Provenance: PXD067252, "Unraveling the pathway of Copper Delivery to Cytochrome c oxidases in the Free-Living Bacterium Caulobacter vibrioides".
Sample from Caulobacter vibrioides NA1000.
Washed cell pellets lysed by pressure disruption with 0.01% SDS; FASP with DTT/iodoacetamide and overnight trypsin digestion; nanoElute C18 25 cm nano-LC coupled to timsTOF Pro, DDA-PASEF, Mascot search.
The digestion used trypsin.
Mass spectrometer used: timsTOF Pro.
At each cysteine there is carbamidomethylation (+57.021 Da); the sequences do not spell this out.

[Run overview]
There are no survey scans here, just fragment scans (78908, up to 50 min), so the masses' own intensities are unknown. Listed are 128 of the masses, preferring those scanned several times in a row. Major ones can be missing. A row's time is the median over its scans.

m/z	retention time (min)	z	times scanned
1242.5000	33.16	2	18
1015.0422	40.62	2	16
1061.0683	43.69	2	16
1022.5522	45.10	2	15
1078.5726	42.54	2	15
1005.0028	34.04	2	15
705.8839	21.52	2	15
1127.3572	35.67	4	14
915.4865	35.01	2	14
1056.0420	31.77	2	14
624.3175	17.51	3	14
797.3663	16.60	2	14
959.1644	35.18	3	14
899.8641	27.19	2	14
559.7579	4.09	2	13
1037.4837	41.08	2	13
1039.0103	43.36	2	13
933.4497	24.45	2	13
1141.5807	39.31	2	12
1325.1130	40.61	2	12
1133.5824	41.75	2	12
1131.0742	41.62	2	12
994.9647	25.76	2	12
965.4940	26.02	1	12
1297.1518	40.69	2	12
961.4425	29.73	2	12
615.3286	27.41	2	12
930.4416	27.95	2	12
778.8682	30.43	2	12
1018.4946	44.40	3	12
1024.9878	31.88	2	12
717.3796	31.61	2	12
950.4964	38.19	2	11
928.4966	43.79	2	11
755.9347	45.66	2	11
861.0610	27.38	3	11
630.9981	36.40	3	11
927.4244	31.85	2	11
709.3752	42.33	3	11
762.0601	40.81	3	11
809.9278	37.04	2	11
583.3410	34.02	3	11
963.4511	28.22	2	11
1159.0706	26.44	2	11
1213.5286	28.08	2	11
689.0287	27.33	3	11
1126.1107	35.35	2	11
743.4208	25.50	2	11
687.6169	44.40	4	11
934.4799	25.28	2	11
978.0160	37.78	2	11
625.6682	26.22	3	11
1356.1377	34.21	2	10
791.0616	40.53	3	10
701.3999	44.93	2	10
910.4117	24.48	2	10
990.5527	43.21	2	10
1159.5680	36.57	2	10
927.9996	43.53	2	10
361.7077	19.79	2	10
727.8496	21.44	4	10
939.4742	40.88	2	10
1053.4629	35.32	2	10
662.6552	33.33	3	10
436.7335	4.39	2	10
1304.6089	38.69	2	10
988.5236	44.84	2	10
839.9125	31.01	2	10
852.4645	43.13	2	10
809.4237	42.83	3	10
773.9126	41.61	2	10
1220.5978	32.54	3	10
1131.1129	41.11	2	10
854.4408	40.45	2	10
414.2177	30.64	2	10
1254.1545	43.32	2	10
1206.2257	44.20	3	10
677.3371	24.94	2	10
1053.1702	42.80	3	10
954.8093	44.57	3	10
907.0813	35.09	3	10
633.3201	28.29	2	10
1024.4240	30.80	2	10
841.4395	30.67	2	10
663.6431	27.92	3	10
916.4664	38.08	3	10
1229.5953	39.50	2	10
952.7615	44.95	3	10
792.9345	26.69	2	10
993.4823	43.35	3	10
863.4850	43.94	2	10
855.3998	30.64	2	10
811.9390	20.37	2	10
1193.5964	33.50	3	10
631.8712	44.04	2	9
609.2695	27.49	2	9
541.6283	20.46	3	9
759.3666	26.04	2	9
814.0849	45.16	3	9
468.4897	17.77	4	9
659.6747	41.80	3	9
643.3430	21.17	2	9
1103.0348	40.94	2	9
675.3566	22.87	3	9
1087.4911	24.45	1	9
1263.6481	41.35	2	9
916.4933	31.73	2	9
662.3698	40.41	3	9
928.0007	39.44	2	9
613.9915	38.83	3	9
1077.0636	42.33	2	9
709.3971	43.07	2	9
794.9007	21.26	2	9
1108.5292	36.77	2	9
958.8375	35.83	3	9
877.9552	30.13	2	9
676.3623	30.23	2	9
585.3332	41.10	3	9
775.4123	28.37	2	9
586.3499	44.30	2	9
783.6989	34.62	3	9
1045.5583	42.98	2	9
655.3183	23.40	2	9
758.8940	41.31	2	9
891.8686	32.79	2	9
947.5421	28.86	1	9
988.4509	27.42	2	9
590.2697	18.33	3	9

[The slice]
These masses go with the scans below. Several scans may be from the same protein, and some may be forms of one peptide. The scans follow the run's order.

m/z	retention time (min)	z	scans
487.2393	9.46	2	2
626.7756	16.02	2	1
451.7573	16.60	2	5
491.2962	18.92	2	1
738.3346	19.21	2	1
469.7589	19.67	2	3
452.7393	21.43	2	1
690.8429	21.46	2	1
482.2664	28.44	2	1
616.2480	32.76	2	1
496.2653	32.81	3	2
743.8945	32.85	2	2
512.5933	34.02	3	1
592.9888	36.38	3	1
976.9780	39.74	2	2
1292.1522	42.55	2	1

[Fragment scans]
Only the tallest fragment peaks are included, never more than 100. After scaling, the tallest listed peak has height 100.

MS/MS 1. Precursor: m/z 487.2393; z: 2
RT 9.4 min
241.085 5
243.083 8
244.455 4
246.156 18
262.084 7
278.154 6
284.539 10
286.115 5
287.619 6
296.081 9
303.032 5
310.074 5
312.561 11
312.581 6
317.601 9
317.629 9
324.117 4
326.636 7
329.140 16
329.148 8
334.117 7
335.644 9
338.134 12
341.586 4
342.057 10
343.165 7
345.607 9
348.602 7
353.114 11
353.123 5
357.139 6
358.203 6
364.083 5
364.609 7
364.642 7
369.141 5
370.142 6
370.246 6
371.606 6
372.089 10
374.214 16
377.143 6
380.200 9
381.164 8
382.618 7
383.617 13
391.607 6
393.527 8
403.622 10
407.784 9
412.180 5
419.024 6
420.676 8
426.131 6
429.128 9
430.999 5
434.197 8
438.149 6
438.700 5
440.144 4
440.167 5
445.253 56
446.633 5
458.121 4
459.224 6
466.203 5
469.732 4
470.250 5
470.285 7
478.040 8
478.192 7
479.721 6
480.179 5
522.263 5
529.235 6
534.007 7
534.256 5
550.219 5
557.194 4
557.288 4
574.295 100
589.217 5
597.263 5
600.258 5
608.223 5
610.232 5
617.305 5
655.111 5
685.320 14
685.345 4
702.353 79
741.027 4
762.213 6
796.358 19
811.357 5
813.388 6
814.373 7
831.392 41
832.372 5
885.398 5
Best candidate: AAEQEAQAR (0.99)
Protein: Chromosome partition protein Smc (smc, B8GZ28)
Marked peaks:
- 246.156: y2
- 329.148: int. AEQ
- 343.165: y6-NH3++
- 374.214: y3
- 445.253: y4
- 574.295: y5
- 600.258: b6
- 685.320: y6-NH3
- 702.353: y6
- 813.388: y7-H2O
- 814.373: y7-NH3
- 831.392: y7

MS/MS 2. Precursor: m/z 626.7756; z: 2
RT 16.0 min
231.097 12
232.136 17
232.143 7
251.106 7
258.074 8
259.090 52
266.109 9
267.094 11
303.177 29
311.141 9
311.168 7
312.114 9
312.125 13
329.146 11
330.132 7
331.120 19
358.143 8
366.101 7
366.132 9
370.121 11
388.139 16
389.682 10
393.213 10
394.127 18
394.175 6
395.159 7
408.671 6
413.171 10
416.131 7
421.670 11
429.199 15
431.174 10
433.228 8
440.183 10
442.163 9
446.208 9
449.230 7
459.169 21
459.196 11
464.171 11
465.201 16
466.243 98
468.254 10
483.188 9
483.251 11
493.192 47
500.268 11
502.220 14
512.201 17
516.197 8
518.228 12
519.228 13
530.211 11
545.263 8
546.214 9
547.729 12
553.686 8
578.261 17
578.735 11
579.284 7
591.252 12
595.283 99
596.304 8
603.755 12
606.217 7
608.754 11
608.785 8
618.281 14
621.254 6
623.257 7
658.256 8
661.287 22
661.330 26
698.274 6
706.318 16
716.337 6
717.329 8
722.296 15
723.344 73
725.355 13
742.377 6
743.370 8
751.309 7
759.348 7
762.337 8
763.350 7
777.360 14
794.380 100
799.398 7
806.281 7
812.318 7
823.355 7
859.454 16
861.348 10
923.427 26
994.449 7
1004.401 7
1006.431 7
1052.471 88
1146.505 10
Best candidate: AEEEAQEYAGR (0.99)
Protein: Chromosome partition protein Smc (smc, B8GZ28)
Marked peaks:
- 232.143: y2
- 303.177: y3
- 312.114: b3-H2O
- 329.146: int. EAQ
- 330.132: b3
- 388.139: int. EEE
- 459.169: b4
- 466.243: y4
- 512.201: b5-H2O
- 518.228: y9-NH3++
- 530.211: b5
- 578.261: y5-NH3
- 591.252: y10++
- 595.283: y5
- 658.256: b6
- 706.318: y6-NH3
- 723.344: y6
- 777.360: y7-NH3
- 794.380: y7
- 923.427: y8
- 1004.401: b9-NH3
- 1052.471: y9

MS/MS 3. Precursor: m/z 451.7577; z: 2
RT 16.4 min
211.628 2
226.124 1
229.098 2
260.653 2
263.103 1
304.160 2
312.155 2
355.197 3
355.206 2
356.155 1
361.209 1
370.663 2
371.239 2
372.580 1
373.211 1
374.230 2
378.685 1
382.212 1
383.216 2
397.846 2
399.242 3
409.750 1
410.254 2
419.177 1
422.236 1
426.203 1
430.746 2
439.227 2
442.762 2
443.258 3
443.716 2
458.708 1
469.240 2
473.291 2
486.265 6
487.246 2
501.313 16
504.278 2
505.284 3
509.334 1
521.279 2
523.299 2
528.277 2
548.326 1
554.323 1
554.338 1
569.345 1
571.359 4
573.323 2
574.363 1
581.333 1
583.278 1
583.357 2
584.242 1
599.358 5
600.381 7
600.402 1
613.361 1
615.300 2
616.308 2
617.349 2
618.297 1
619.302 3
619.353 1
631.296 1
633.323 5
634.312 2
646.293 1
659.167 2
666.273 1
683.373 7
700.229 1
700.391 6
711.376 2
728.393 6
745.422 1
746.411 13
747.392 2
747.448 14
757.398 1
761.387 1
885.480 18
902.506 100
Best candidate: RLESLER (0.99)
Protein: Chromosome partition protein Smc (smc, B8GZ28)
Marked peaks:
- 304.160: y2
- 371.239: a3
- 382.212: b3-NH3
- 399.242: b3
- 469.240: b4-NH3
- 486.265: b4
- 487.246: y4-NH3
- 504.278: y4
- 571.359: a5
- 581.333: b5-H2O
- 599.358: b5
- 615.300: y5-H2O
- 633.323: y5
- 711.376: b6-NH3
- 728.393: b6
- 746.411: y6
- 902.506: precursor

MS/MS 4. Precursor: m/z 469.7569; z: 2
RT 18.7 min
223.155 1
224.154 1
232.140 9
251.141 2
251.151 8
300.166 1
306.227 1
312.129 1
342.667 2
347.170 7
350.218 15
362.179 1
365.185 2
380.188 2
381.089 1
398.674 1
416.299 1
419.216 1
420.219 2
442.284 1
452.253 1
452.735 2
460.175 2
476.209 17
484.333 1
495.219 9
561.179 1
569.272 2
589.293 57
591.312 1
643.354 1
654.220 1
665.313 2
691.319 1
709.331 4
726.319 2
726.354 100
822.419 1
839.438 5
Best candidate: VIHIEDGR (0.99)
Protein: ABC transporter ATP-binding protein (CCNA_02173, A0A0H3C9Q6)
Marked peaks:
- 223.155: int. IH-CO
- 232.140: y2
- 251.151: int. IH
- 347.170: y3
- 350.218: b3
- 420.219: y7++
- 476.209: y4
- 495.219: int. HIED
- 589.293: y5
- 709.331: y6-NH3
- 726.354: y6
- 839.438: y7

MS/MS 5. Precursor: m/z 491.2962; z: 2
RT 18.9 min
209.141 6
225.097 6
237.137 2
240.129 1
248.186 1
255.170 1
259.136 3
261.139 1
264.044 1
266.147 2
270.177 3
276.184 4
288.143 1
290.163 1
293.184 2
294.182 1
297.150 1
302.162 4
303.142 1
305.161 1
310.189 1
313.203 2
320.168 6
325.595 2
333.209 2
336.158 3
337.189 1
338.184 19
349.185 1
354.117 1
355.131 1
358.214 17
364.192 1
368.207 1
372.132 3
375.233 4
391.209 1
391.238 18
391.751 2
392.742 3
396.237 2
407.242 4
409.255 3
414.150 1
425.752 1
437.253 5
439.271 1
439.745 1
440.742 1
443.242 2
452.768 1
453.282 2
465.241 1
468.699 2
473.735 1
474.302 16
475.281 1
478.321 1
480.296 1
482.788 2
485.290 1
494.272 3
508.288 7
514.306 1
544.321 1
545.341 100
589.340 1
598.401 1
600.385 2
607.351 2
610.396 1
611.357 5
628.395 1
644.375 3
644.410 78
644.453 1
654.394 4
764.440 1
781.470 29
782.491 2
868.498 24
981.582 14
Best candidate: LSHVAVVTR (0.99)
Protein: Chromosome partition protein Smc (smc, B8GZ28)
Marked peaks:
- 225.097: int. SH
- 259.136: y2-NH3
- 310.189: a3
- 320.168: b3-H2O
- 338.184: b3
- 358.214: y3-NH3
- 375.233: y3
- 391.238: y7++
- 407.242: int. HVAV
- 409.255: a4
- 425.752: y8-H2O++
- 437.253: b4
- 474.302: y4
- 480.296: a5
- 482.788: precursor-NH3++
- 508.288: b5
- 545.341: y5
- 589.340: b6-H2O
- 607.351: b6
- 644.410: y6
- 764.440: y7-NH3
- 781.470: y7
- 868.498: y8
- 981.582: precursor

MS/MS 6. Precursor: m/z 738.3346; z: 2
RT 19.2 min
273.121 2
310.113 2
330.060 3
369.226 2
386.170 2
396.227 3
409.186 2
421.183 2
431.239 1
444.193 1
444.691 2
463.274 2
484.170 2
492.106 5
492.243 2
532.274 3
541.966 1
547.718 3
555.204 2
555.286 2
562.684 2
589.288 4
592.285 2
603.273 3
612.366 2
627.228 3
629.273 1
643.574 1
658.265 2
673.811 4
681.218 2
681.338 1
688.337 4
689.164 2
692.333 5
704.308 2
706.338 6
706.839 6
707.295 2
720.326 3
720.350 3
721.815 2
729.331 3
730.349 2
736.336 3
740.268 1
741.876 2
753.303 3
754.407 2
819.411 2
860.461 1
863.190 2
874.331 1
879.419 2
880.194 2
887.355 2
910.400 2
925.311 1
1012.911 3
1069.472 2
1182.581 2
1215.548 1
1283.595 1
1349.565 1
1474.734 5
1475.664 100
Best candidate: HGDVTM(+15.99)VMGPSGSGK (0.80); alternatively HGDVTMVM(+15.99)GPSGSGK (0.10)
Localization is not certain.
Protein: ABC transporter ATP-binding protein (CCNA_02173, A0A0H3C9Q6)
Marked peaks under the best match:
- 310.113: b3
- 409.186: b4
- 444.193: b8++
- 532.274: y6
- 589.288: y7
- 692.333: b7-CH4SO
- 706.338: precursor-CH4SO++
- 706.839: precursor-CH4SO++ M+1
- 720.326: y8
- 729.331: precursor-H2O++
- 819.411: y9
- 1475.664: precursor

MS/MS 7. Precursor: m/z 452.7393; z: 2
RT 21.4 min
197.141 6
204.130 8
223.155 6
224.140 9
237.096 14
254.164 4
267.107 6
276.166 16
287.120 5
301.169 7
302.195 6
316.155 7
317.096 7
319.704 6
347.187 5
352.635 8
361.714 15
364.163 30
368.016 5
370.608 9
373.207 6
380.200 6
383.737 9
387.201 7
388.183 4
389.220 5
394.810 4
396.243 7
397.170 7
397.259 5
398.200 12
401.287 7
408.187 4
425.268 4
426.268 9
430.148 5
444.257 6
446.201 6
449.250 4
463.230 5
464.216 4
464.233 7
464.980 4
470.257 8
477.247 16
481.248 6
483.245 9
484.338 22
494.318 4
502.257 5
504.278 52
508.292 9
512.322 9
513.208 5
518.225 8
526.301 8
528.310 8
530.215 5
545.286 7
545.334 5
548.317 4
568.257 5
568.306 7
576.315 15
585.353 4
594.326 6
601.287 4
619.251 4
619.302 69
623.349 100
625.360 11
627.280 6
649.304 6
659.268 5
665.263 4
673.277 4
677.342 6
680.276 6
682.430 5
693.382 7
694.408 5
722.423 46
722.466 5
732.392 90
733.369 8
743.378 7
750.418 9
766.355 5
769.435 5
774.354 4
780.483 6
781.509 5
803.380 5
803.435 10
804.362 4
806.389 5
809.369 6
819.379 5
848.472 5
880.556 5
Best candidate: TALDVETR (0.99)
Protein: Chromosome partition protein Smc (smc, B8GZ28)
Marked peaks:
- 276.166: y2
- 387.201: y3-H2O
- 388.183: y3-NH3
- 504.278: y4
- 601.287: y5-H2O
- 619.302: y5
- 732.392: y6
- 803.435: y7

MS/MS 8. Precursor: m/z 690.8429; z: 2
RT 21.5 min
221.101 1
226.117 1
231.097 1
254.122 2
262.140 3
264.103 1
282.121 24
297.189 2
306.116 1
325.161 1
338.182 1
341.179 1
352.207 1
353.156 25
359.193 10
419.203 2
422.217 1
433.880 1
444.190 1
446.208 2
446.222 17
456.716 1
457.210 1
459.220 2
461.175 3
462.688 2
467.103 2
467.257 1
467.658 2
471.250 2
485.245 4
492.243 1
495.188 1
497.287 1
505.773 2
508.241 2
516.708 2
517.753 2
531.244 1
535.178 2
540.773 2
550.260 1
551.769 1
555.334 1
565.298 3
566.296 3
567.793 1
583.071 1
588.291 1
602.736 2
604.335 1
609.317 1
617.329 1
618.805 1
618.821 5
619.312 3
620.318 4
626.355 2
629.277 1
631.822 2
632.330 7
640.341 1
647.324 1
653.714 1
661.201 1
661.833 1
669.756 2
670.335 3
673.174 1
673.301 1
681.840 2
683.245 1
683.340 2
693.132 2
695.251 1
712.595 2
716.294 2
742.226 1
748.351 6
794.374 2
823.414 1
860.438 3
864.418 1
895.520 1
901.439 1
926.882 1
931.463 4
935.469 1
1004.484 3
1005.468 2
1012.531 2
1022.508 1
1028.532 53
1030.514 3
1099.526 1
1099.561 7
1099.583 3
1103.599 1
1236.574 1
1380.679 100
Best candidate: SGHAPALDSVSPDK (0.99)
Protein: Chromosome partition protein Smc (smc, B8GZ28)
Marked peaks:
- 254.122: a3
- 262.140: y2
- 282.121: b3
- 325.161: a4
- 341.179: y3-H2O
- 353.156: b4
- 359.193: y3
- 446.222: y4
- 459.220: b10-H2O++
- 618.821: y12++
- 632.330: y6
- 647.324: y13++
- 681.840: precursor-H2O++
- 860.438: y8
- 931.463: y9
- 935.469: b10
- 1004.484: b11-H2O
- 1022.508: b11
- 1028.532: y10
- 1099.561: y11
- 1380.679: precursor

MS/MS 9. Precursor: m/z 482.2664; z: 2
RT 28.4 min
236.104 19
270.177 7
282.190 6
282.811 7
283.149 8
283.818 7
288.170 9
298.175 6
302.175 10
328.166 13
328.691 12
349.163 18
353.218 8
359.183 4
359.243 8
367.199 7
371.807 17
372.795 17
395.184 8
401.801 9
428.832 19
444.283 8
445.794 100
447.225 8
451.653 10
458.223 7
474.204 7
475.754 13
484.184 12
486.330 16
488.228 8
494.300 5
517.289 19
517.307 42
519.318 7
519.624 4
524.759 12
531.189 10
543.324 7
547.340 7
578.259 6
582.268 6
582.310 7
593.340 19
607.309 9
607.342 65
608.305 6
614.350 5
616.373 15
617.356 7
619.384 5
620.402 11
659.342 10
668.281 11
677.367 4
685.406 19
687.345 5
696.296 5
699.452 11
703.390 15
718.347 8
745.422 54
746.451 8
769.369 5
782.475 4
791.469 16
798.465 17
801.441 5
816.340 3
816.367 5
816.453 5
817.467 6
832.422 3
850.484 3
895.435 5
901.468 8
Best candidate: FAEVASAIR (0.90)
Protein: Chromosome partition protein Smc (smc, B8GZ28)
Marked peaks:
- 359.243: y3
- 447.225: b4
- 517.307: y5
- 616.373: y6
- 745.422: y7
- 816.453: y8

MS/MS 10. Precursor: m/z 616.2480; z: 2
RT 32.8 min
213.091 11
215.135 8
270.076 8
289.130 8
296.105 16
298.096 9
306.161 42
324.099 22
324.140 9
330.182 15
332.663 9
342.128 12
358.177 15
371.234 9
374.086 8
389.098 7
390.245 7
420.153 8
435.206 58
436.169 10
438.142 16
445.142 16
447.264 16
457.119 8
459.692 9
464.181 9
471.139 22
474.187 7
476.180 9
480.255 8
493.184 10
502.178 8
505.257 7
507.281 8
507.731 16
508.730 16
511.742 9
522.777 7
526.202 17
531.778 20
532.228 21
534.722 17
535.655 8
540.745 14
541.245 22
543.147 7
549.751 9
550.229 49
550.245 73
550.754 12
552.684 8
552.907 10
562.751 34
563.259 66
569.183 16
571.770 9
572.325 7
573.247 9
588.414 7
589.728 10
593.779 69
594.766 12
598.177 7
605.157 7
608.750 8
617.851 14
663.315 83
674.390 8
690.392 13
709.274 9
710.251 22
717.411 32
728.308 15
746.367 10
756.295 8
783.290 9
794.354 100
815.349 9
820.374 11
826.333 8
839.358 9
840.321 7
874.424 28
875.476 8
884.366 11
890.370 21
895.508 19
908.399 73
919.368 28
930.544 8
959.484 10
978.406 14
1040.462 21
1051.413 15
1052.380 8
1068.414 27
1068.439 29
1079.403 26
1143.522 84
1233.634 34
Best candidate: YCNMLDEMR (0.99)
Protein: Chromosome partition protein Smc (smc, B8GZ28)
Marked peaks:
- 289.130: y2-NH3
- 296.105: a2
- 306.161: y2
- 324.099: b2
- 435.206: y3
- 438.142: b3
- 526.202: y8-NH3++
- 532.228: y4-H2O
- 534.722: y8++
- 550.229: y4
- 569.183: b4
- 663.315: y5
- 794.354: y6
- 890.370: y7-H2O
- 908.399: y7
- 1051.413: y8-NH3
- 1068.439: y8

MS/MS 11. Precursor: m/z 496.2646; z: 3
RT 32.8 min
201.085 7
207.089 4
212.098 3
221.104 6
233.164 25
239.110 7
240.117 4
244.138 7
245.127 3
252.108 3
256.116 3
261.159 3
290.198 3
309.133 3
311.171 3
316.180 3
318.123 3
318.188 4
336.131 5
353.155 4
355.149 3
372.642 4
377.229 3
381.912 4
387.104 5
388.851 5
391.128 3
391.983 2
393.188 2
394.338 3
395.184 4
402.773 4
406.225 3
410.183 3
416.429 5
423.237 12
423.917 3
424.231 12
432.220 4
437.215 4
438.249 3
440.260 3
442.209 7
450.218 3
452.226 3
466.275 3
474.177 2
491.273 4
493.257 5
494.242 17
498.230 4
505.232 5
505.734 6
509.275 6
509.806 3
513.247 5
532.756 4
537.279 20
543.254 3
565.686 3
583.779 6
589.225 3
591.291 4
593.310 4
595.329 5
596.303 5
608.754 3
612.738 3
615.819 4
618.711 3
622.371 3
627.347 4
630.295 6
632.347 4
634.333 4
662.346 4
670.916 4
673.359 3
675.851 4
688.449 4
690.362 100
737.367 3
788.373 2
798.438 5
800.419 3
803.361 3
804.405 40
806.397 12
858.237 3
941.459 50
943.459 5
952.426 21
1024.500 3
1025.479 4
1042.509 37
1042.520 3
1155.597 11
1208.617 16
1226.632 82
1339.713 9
Best candidate: FIAITHNPVTMSR (0.99)
Protein: Chromosome partition protein Smc (smc, B8GZ28)
Marked peaks:
- 233.164: a2
- 239.110: y4-NH3++
- 244.138: y2-H2O
- 245.127: y2-NH3
- 252.108: int. HN
- 261.159: b2
- 311.171: int. NPV
- 353.155: int. THN
- 393.188: y3
- 423.237: int. AITH
- 494.242: y4
- 513.247: y9-NH3++
- 593.310: y5
- 690.362: y6
- 804.405: y7
- 941.459: y8
- 1024.500: y9-H2O
- 1025.479: y9-NH3
- 1042.509: y9
- 1155.597: y10
- 1208.617: b11-NH3
- 1226.632: y11
- 1339.713: y12

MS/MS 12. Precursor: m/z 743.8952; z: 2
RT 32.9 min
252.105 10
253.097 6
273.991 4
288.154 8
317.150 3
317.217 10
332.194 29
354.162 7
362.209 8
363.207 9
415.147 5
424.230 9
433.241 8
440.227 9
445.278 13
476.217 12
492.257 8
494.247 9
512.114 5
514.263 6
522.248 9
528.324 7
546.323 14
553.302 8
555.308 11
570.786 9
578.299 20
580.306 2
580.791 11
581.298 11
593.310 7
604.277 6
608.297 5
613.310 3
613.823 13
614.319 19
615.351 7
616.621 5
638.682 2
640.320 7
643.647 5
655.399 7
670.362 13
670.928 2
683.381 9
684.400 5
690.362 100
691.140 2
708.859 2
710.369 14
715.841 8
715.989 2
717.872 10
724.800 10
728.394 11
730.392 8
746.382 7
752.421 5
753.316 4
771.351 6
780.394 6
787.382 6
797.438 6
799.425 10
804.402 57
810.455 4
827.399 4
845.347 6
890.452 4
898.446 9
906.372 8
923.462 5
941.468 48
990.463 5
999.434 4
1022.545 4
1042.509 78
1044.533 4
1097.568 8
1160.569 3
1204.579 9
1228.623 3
The same neutral mass as scan 11, in a different charge state and at about the same time. The peaks in common include that scan's y4, y5, y6, y7, y8 and y9.
Best candidate: FIAITHNPVTMSR (0.99)
Protein: Chromosome partition protein Smc (smc, B8GZ28)
Marked peaks:
- 332.194: b3
- 445.278: b4
- 494.247: y4
- 528.324: b5-H2O
- 546.323: b5
- 578.299: y10++
- 593.310: y5
- 613.823: y11++
- 670.362: y12++
- 683.381: b6
- 690.362: y6
- 780.394: b7-NH3
- 787.382: y7-NH3
- 797.438: b7
- 804.402: y7
- 923.462: y8-H2O
- 941.468: y8
- 1042.509: y9

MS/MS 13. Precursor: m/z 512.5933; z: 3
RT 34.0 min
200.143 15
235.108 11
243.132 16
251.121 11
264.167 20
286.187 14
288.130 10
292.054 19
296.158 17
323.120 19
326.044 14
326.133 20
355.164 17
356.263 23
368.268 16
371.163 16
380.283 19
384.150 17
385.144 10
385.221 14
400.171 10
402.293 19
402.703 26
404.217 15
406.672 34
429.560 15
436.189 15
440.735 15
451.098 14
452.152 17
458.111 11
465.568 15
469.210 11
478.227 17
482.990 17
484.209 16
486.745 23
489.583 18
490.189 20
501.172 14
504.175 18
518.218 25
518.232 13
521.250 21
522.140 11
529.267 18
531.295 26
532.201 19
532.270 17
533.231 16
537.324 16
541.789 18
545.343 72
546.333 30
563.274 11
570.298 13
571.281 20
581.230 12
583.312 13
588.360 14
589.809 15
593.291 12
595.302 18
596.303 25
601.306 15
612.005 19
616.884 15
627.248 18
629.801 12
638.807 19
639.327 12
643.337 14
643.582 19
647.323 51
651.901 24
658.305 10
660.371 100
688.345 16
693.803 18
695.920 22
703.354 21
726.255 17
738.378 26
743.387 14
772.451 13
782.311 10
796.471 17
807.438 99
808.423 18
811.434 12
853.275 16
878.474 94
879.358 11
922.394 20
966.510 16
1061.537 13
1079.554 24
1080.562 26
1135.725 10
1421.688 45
Best candidate: LEDVNSAFDELKR (0.99)
Protein: NAD/mycothiol-dependent formaldehyde dehydrogenase (CCNA_03124, A0A0H3CBH0)
Marked peaks:
- 200.143: y3-NH3++
- 243.132: b2
- 264.167: y4-H2O++
- 286.187: y2-NH3
- 404.217: y6++
- 545.343: y4
- 571.281: b5
- 589.809: y10++
- 638.807: y11-NH3++
- 643.337: y5-NH3
- 647.323: y11++
- 658.305: b6
- 660.371: y5
- 807.438: y6
- 878.474: y7
- 1061.537: y9-H2O
- 1079.554: y9
- 1080.562: y9 M+1

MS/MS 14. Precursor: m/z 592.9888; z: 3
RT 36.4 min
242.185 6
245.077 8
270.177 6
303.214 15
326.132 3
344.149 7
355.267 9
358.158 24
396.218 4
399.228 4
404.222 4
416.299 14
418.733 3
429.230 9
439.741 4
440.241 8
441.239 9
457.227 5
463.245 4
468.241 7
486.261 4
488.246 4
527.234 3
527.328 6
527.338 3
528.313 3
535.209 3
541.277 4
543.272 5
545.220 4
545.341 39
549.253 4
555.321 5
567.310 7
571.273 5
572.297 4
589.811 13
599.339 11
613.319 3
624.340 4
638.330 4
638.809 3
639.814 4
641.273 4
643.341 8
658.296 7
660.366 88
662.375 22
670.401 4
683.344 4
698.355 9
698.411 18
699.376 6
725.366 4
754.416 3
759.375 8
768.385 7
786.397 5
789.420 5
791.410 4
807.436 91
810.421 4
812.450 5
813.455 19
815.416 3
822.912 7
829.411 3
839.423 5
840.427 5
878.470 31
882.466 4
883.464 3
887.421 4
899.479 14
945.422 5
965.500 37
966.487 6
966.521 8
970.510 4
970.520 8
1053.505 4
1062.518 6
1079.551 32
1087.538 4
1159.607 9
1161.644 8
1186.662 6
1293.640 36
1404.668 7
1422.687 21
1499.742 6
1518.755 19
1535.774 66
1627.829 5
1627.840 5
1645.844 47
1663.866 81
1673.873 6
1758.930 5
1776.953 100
Against scan 13, the neutral mass is about 241.19 Da heavier. The peaks in common include scan 13's y4, y5, y6, y6++, y7, y9 and y10++. Shifted by that mass: that scan's b5 to 812.450 (b7 here), b6 to 899.479 (b8 here).
Best candidate: IKLEDVNSAFDELKR (0.99)
Protein: NAD/mycothiol-dependent formaldehyde dehydrogenase (CCNA_03124, A0A0H3CBH0)
Marked peaks:
- 242.185: b2
- 245.077: int. ED
- 303.214: y2
- 355.267: b3
- 358.158: int. LED
- 404.222: y6++
- 416.299: y3
- 439.741: y7++
- 441.239: b8-H2O++
- 457.227: int. LEDV
- 527.328: y4-H2O
- 528.313: y4-NH3
- 545.341: y4
- 589.811: y10++
- 599.339: b5
- 638.809: y11-NH3++
- 643.341: y5-NH3
- 660.366: y5
- 698.411: b6
- 759.375: y13-H2O++
- 768.385: y13++
- 789.420: y6-H2O
- 807.436: y6
- 812.450: b7
- 878.470: y7
- 882.466: b8-NH3
- 883.464: b8-NH3 M+1
- 899.479: b8
- 965.500: y8
- 970.520: b9
- 1062.518: y9-NH3
- 1079.551: y9
- 1293.640: y11
- 1404.668: y12-H2O
- 1422.687: y12
- 1518.755: y13-NH3
- 1535.774: y13
- 1645.844: y14-H2O
- 1663.866: y14
- 1776.953: precursor

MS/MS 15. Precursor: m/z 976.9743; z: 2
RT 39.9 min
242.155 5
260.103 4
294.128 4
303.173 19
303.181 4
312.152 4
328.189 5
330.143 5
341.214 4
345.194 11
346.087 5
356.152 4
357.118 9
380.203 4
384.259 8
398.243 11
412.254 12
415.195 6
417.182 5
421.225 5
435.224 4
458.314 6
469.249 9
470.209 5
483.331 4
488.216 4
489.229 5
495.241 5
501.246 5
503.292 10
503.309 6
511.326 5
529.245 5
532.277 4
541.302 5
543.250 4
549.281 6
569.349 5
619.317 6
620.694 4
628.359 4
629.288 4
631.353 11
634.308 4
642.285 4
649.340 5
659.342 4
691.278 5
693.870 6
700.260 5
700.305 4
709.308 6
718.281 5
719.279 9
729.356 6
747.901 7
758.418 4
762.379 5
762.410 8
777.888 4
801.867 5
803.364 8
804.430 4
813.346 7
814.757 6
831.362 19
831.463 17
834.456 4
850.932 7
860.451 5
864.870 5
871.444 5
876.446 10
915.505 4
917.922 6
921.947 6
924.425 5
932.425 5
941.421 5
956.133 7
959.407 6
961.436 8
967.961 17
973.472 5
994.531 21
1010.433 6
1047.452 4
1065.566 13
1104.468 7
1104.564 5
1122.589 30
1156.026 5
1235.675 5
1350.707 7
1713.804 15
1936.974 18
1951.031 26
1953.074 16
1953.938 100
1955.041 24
Best candidate: AMGLDDDLGAYSLQTVGAR (0.99)
Protein: Tryptophan halogenase (CCNA_02899, A0A0H3CAY9)
Marked peaks:
- 260.103: b3
- 303.181: y3
- 346.087: int. DDD
- 417.182: int. MGLD
- 435.224: int. AYSL
- 470.209: b5-H2O
- 488.216: b5
- 503.292: y5
- 631.353: y6
- 700.260: b7-H2O
- 718.281: b7
- 803.364: a8
- 813.346: b8-H2O
- 831.362: b8
- 831.463: y8
- 941.421: b10-H2O
- 959.407: b10
- 967.961: precursor-H2O++
- 994.531: y9
- 1065.566: y10
- 1104.468: b11-H2O
- 1104.564: y11-H2O
- 1122.589: y11
- 1235.675: y12
- 1350.707: y13

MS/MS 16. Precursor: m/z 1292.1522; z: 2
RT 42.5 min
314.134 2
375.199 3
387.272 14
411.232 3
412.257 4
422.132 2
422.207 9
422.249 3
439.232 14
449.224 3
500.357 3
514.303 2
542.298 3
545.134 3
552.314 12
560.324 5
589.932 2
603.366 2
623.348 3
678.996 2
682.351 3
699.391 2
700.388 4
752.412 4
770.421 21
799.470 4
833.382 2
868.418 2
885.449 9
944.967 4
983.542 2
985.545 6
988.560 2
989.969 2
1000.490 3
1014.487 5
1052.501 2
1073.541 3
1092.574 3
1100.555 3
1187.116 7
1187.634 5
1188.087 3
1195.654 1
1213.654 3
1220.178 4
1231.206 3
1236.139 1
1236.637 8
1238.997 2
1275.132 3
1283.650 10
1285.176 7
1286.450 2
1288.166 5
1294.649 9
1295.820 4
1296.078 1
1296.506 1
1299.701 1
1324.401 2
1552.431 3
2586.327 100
Best candidate: NPNLIFADEPTSALDGENGQIVIR (0.99)
Protein: ABC transporter ATP-binding protein (CCNA_02173, A0A0H3C9Q6)
Marked peaks:
- 387.272: y3
- 411.232: a4
- 422.207: b4-NH3
- 439.232: b4
- 500.357: y4
- 552.314: b5
- 682.351: b6-NH3
- 752.412: b7-H2O
- 770.421: b7
- 868.418: b8-NH3
- 885.449: b8
- 985.545: y9
- 1014.487: b9
- 1195.654: y11-H2O
- 1213.654: y11
- 1283.650: precursor-NH3++

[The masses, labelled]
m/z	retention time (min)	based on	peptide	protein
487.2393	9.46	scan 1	AAEQEAQAR	smc
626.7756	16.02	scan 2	AEEEAQEYAGR	smc
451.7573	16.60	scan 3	RLESLER	smc
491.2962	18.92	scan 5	LSHVAVVTR	smc
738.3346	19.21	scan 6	HGDVTM(+15.99)VMGPSGSGK (site uncertain)	ABC transporter ATP-binding protein (A0A0H3C9Q6)
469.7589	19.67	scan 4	VIHIEDGR	ABC transporter ATP-binding protein (A0A0H3C9Q6)
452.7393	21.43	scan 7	TALDVETR	smc
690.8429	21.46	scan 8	SGHAPALDSVSPDK	smc
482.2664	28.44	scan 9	FAEVASAIR	smc
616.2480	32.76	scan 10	YCNMLDEMR	smc
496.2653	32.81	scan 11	FIAITHNPVTMSR	smc
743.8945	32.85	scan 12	FIAITHNPVTMSR	smc
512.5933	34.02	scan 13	LEDVNSAFDELKR	NAD/mycothiol-dependent formaldehyde dehydrogenase (A0A0H3CBH0)
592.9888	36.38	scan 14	IKLEDVNSAFDELKR	NAD/mycothiol-dependent formaldehyde dehydrogenase (A0A0H3CBH0)
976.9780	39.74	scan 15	AMGLDDDLGAYSLQTVGAR	Tryptophan halogenase (A0A0H3CAY9)
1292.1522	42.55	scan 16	NPNLIFADEPTSALDGENGQIVIR	ABC transporter ATP-binding protein (A0A0H3C9Q6)

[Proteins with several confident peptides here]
- Scans 1, 2, 3, 5, 7, 8, 9, 10, 11 and 12: 9 peptides of Chromosome partition protein Smc (smc, B8GZ28). These scans cover residues 468-476, 506-519, 576-584, 763-770, 778-784, 891-899, 948-958, 1089-1097 and 1104-1116 of its 1147 residues.
- Scans 4, 6 and 16: 3 peptides of ABC transporter ATP-binding protein (CCNA_02173, A0A0H3C9Q6). These scans cover residues 42-56, 172-195 and 224-231 of its 249 residues.
- Scans 13 and 14: 2 peptides of NAD/mycothiol-dependent formaldehyde dehydrogenase (CCNA_03124, A0A0H3CBH0). These scans cover residues 341-355 of its 366 residues.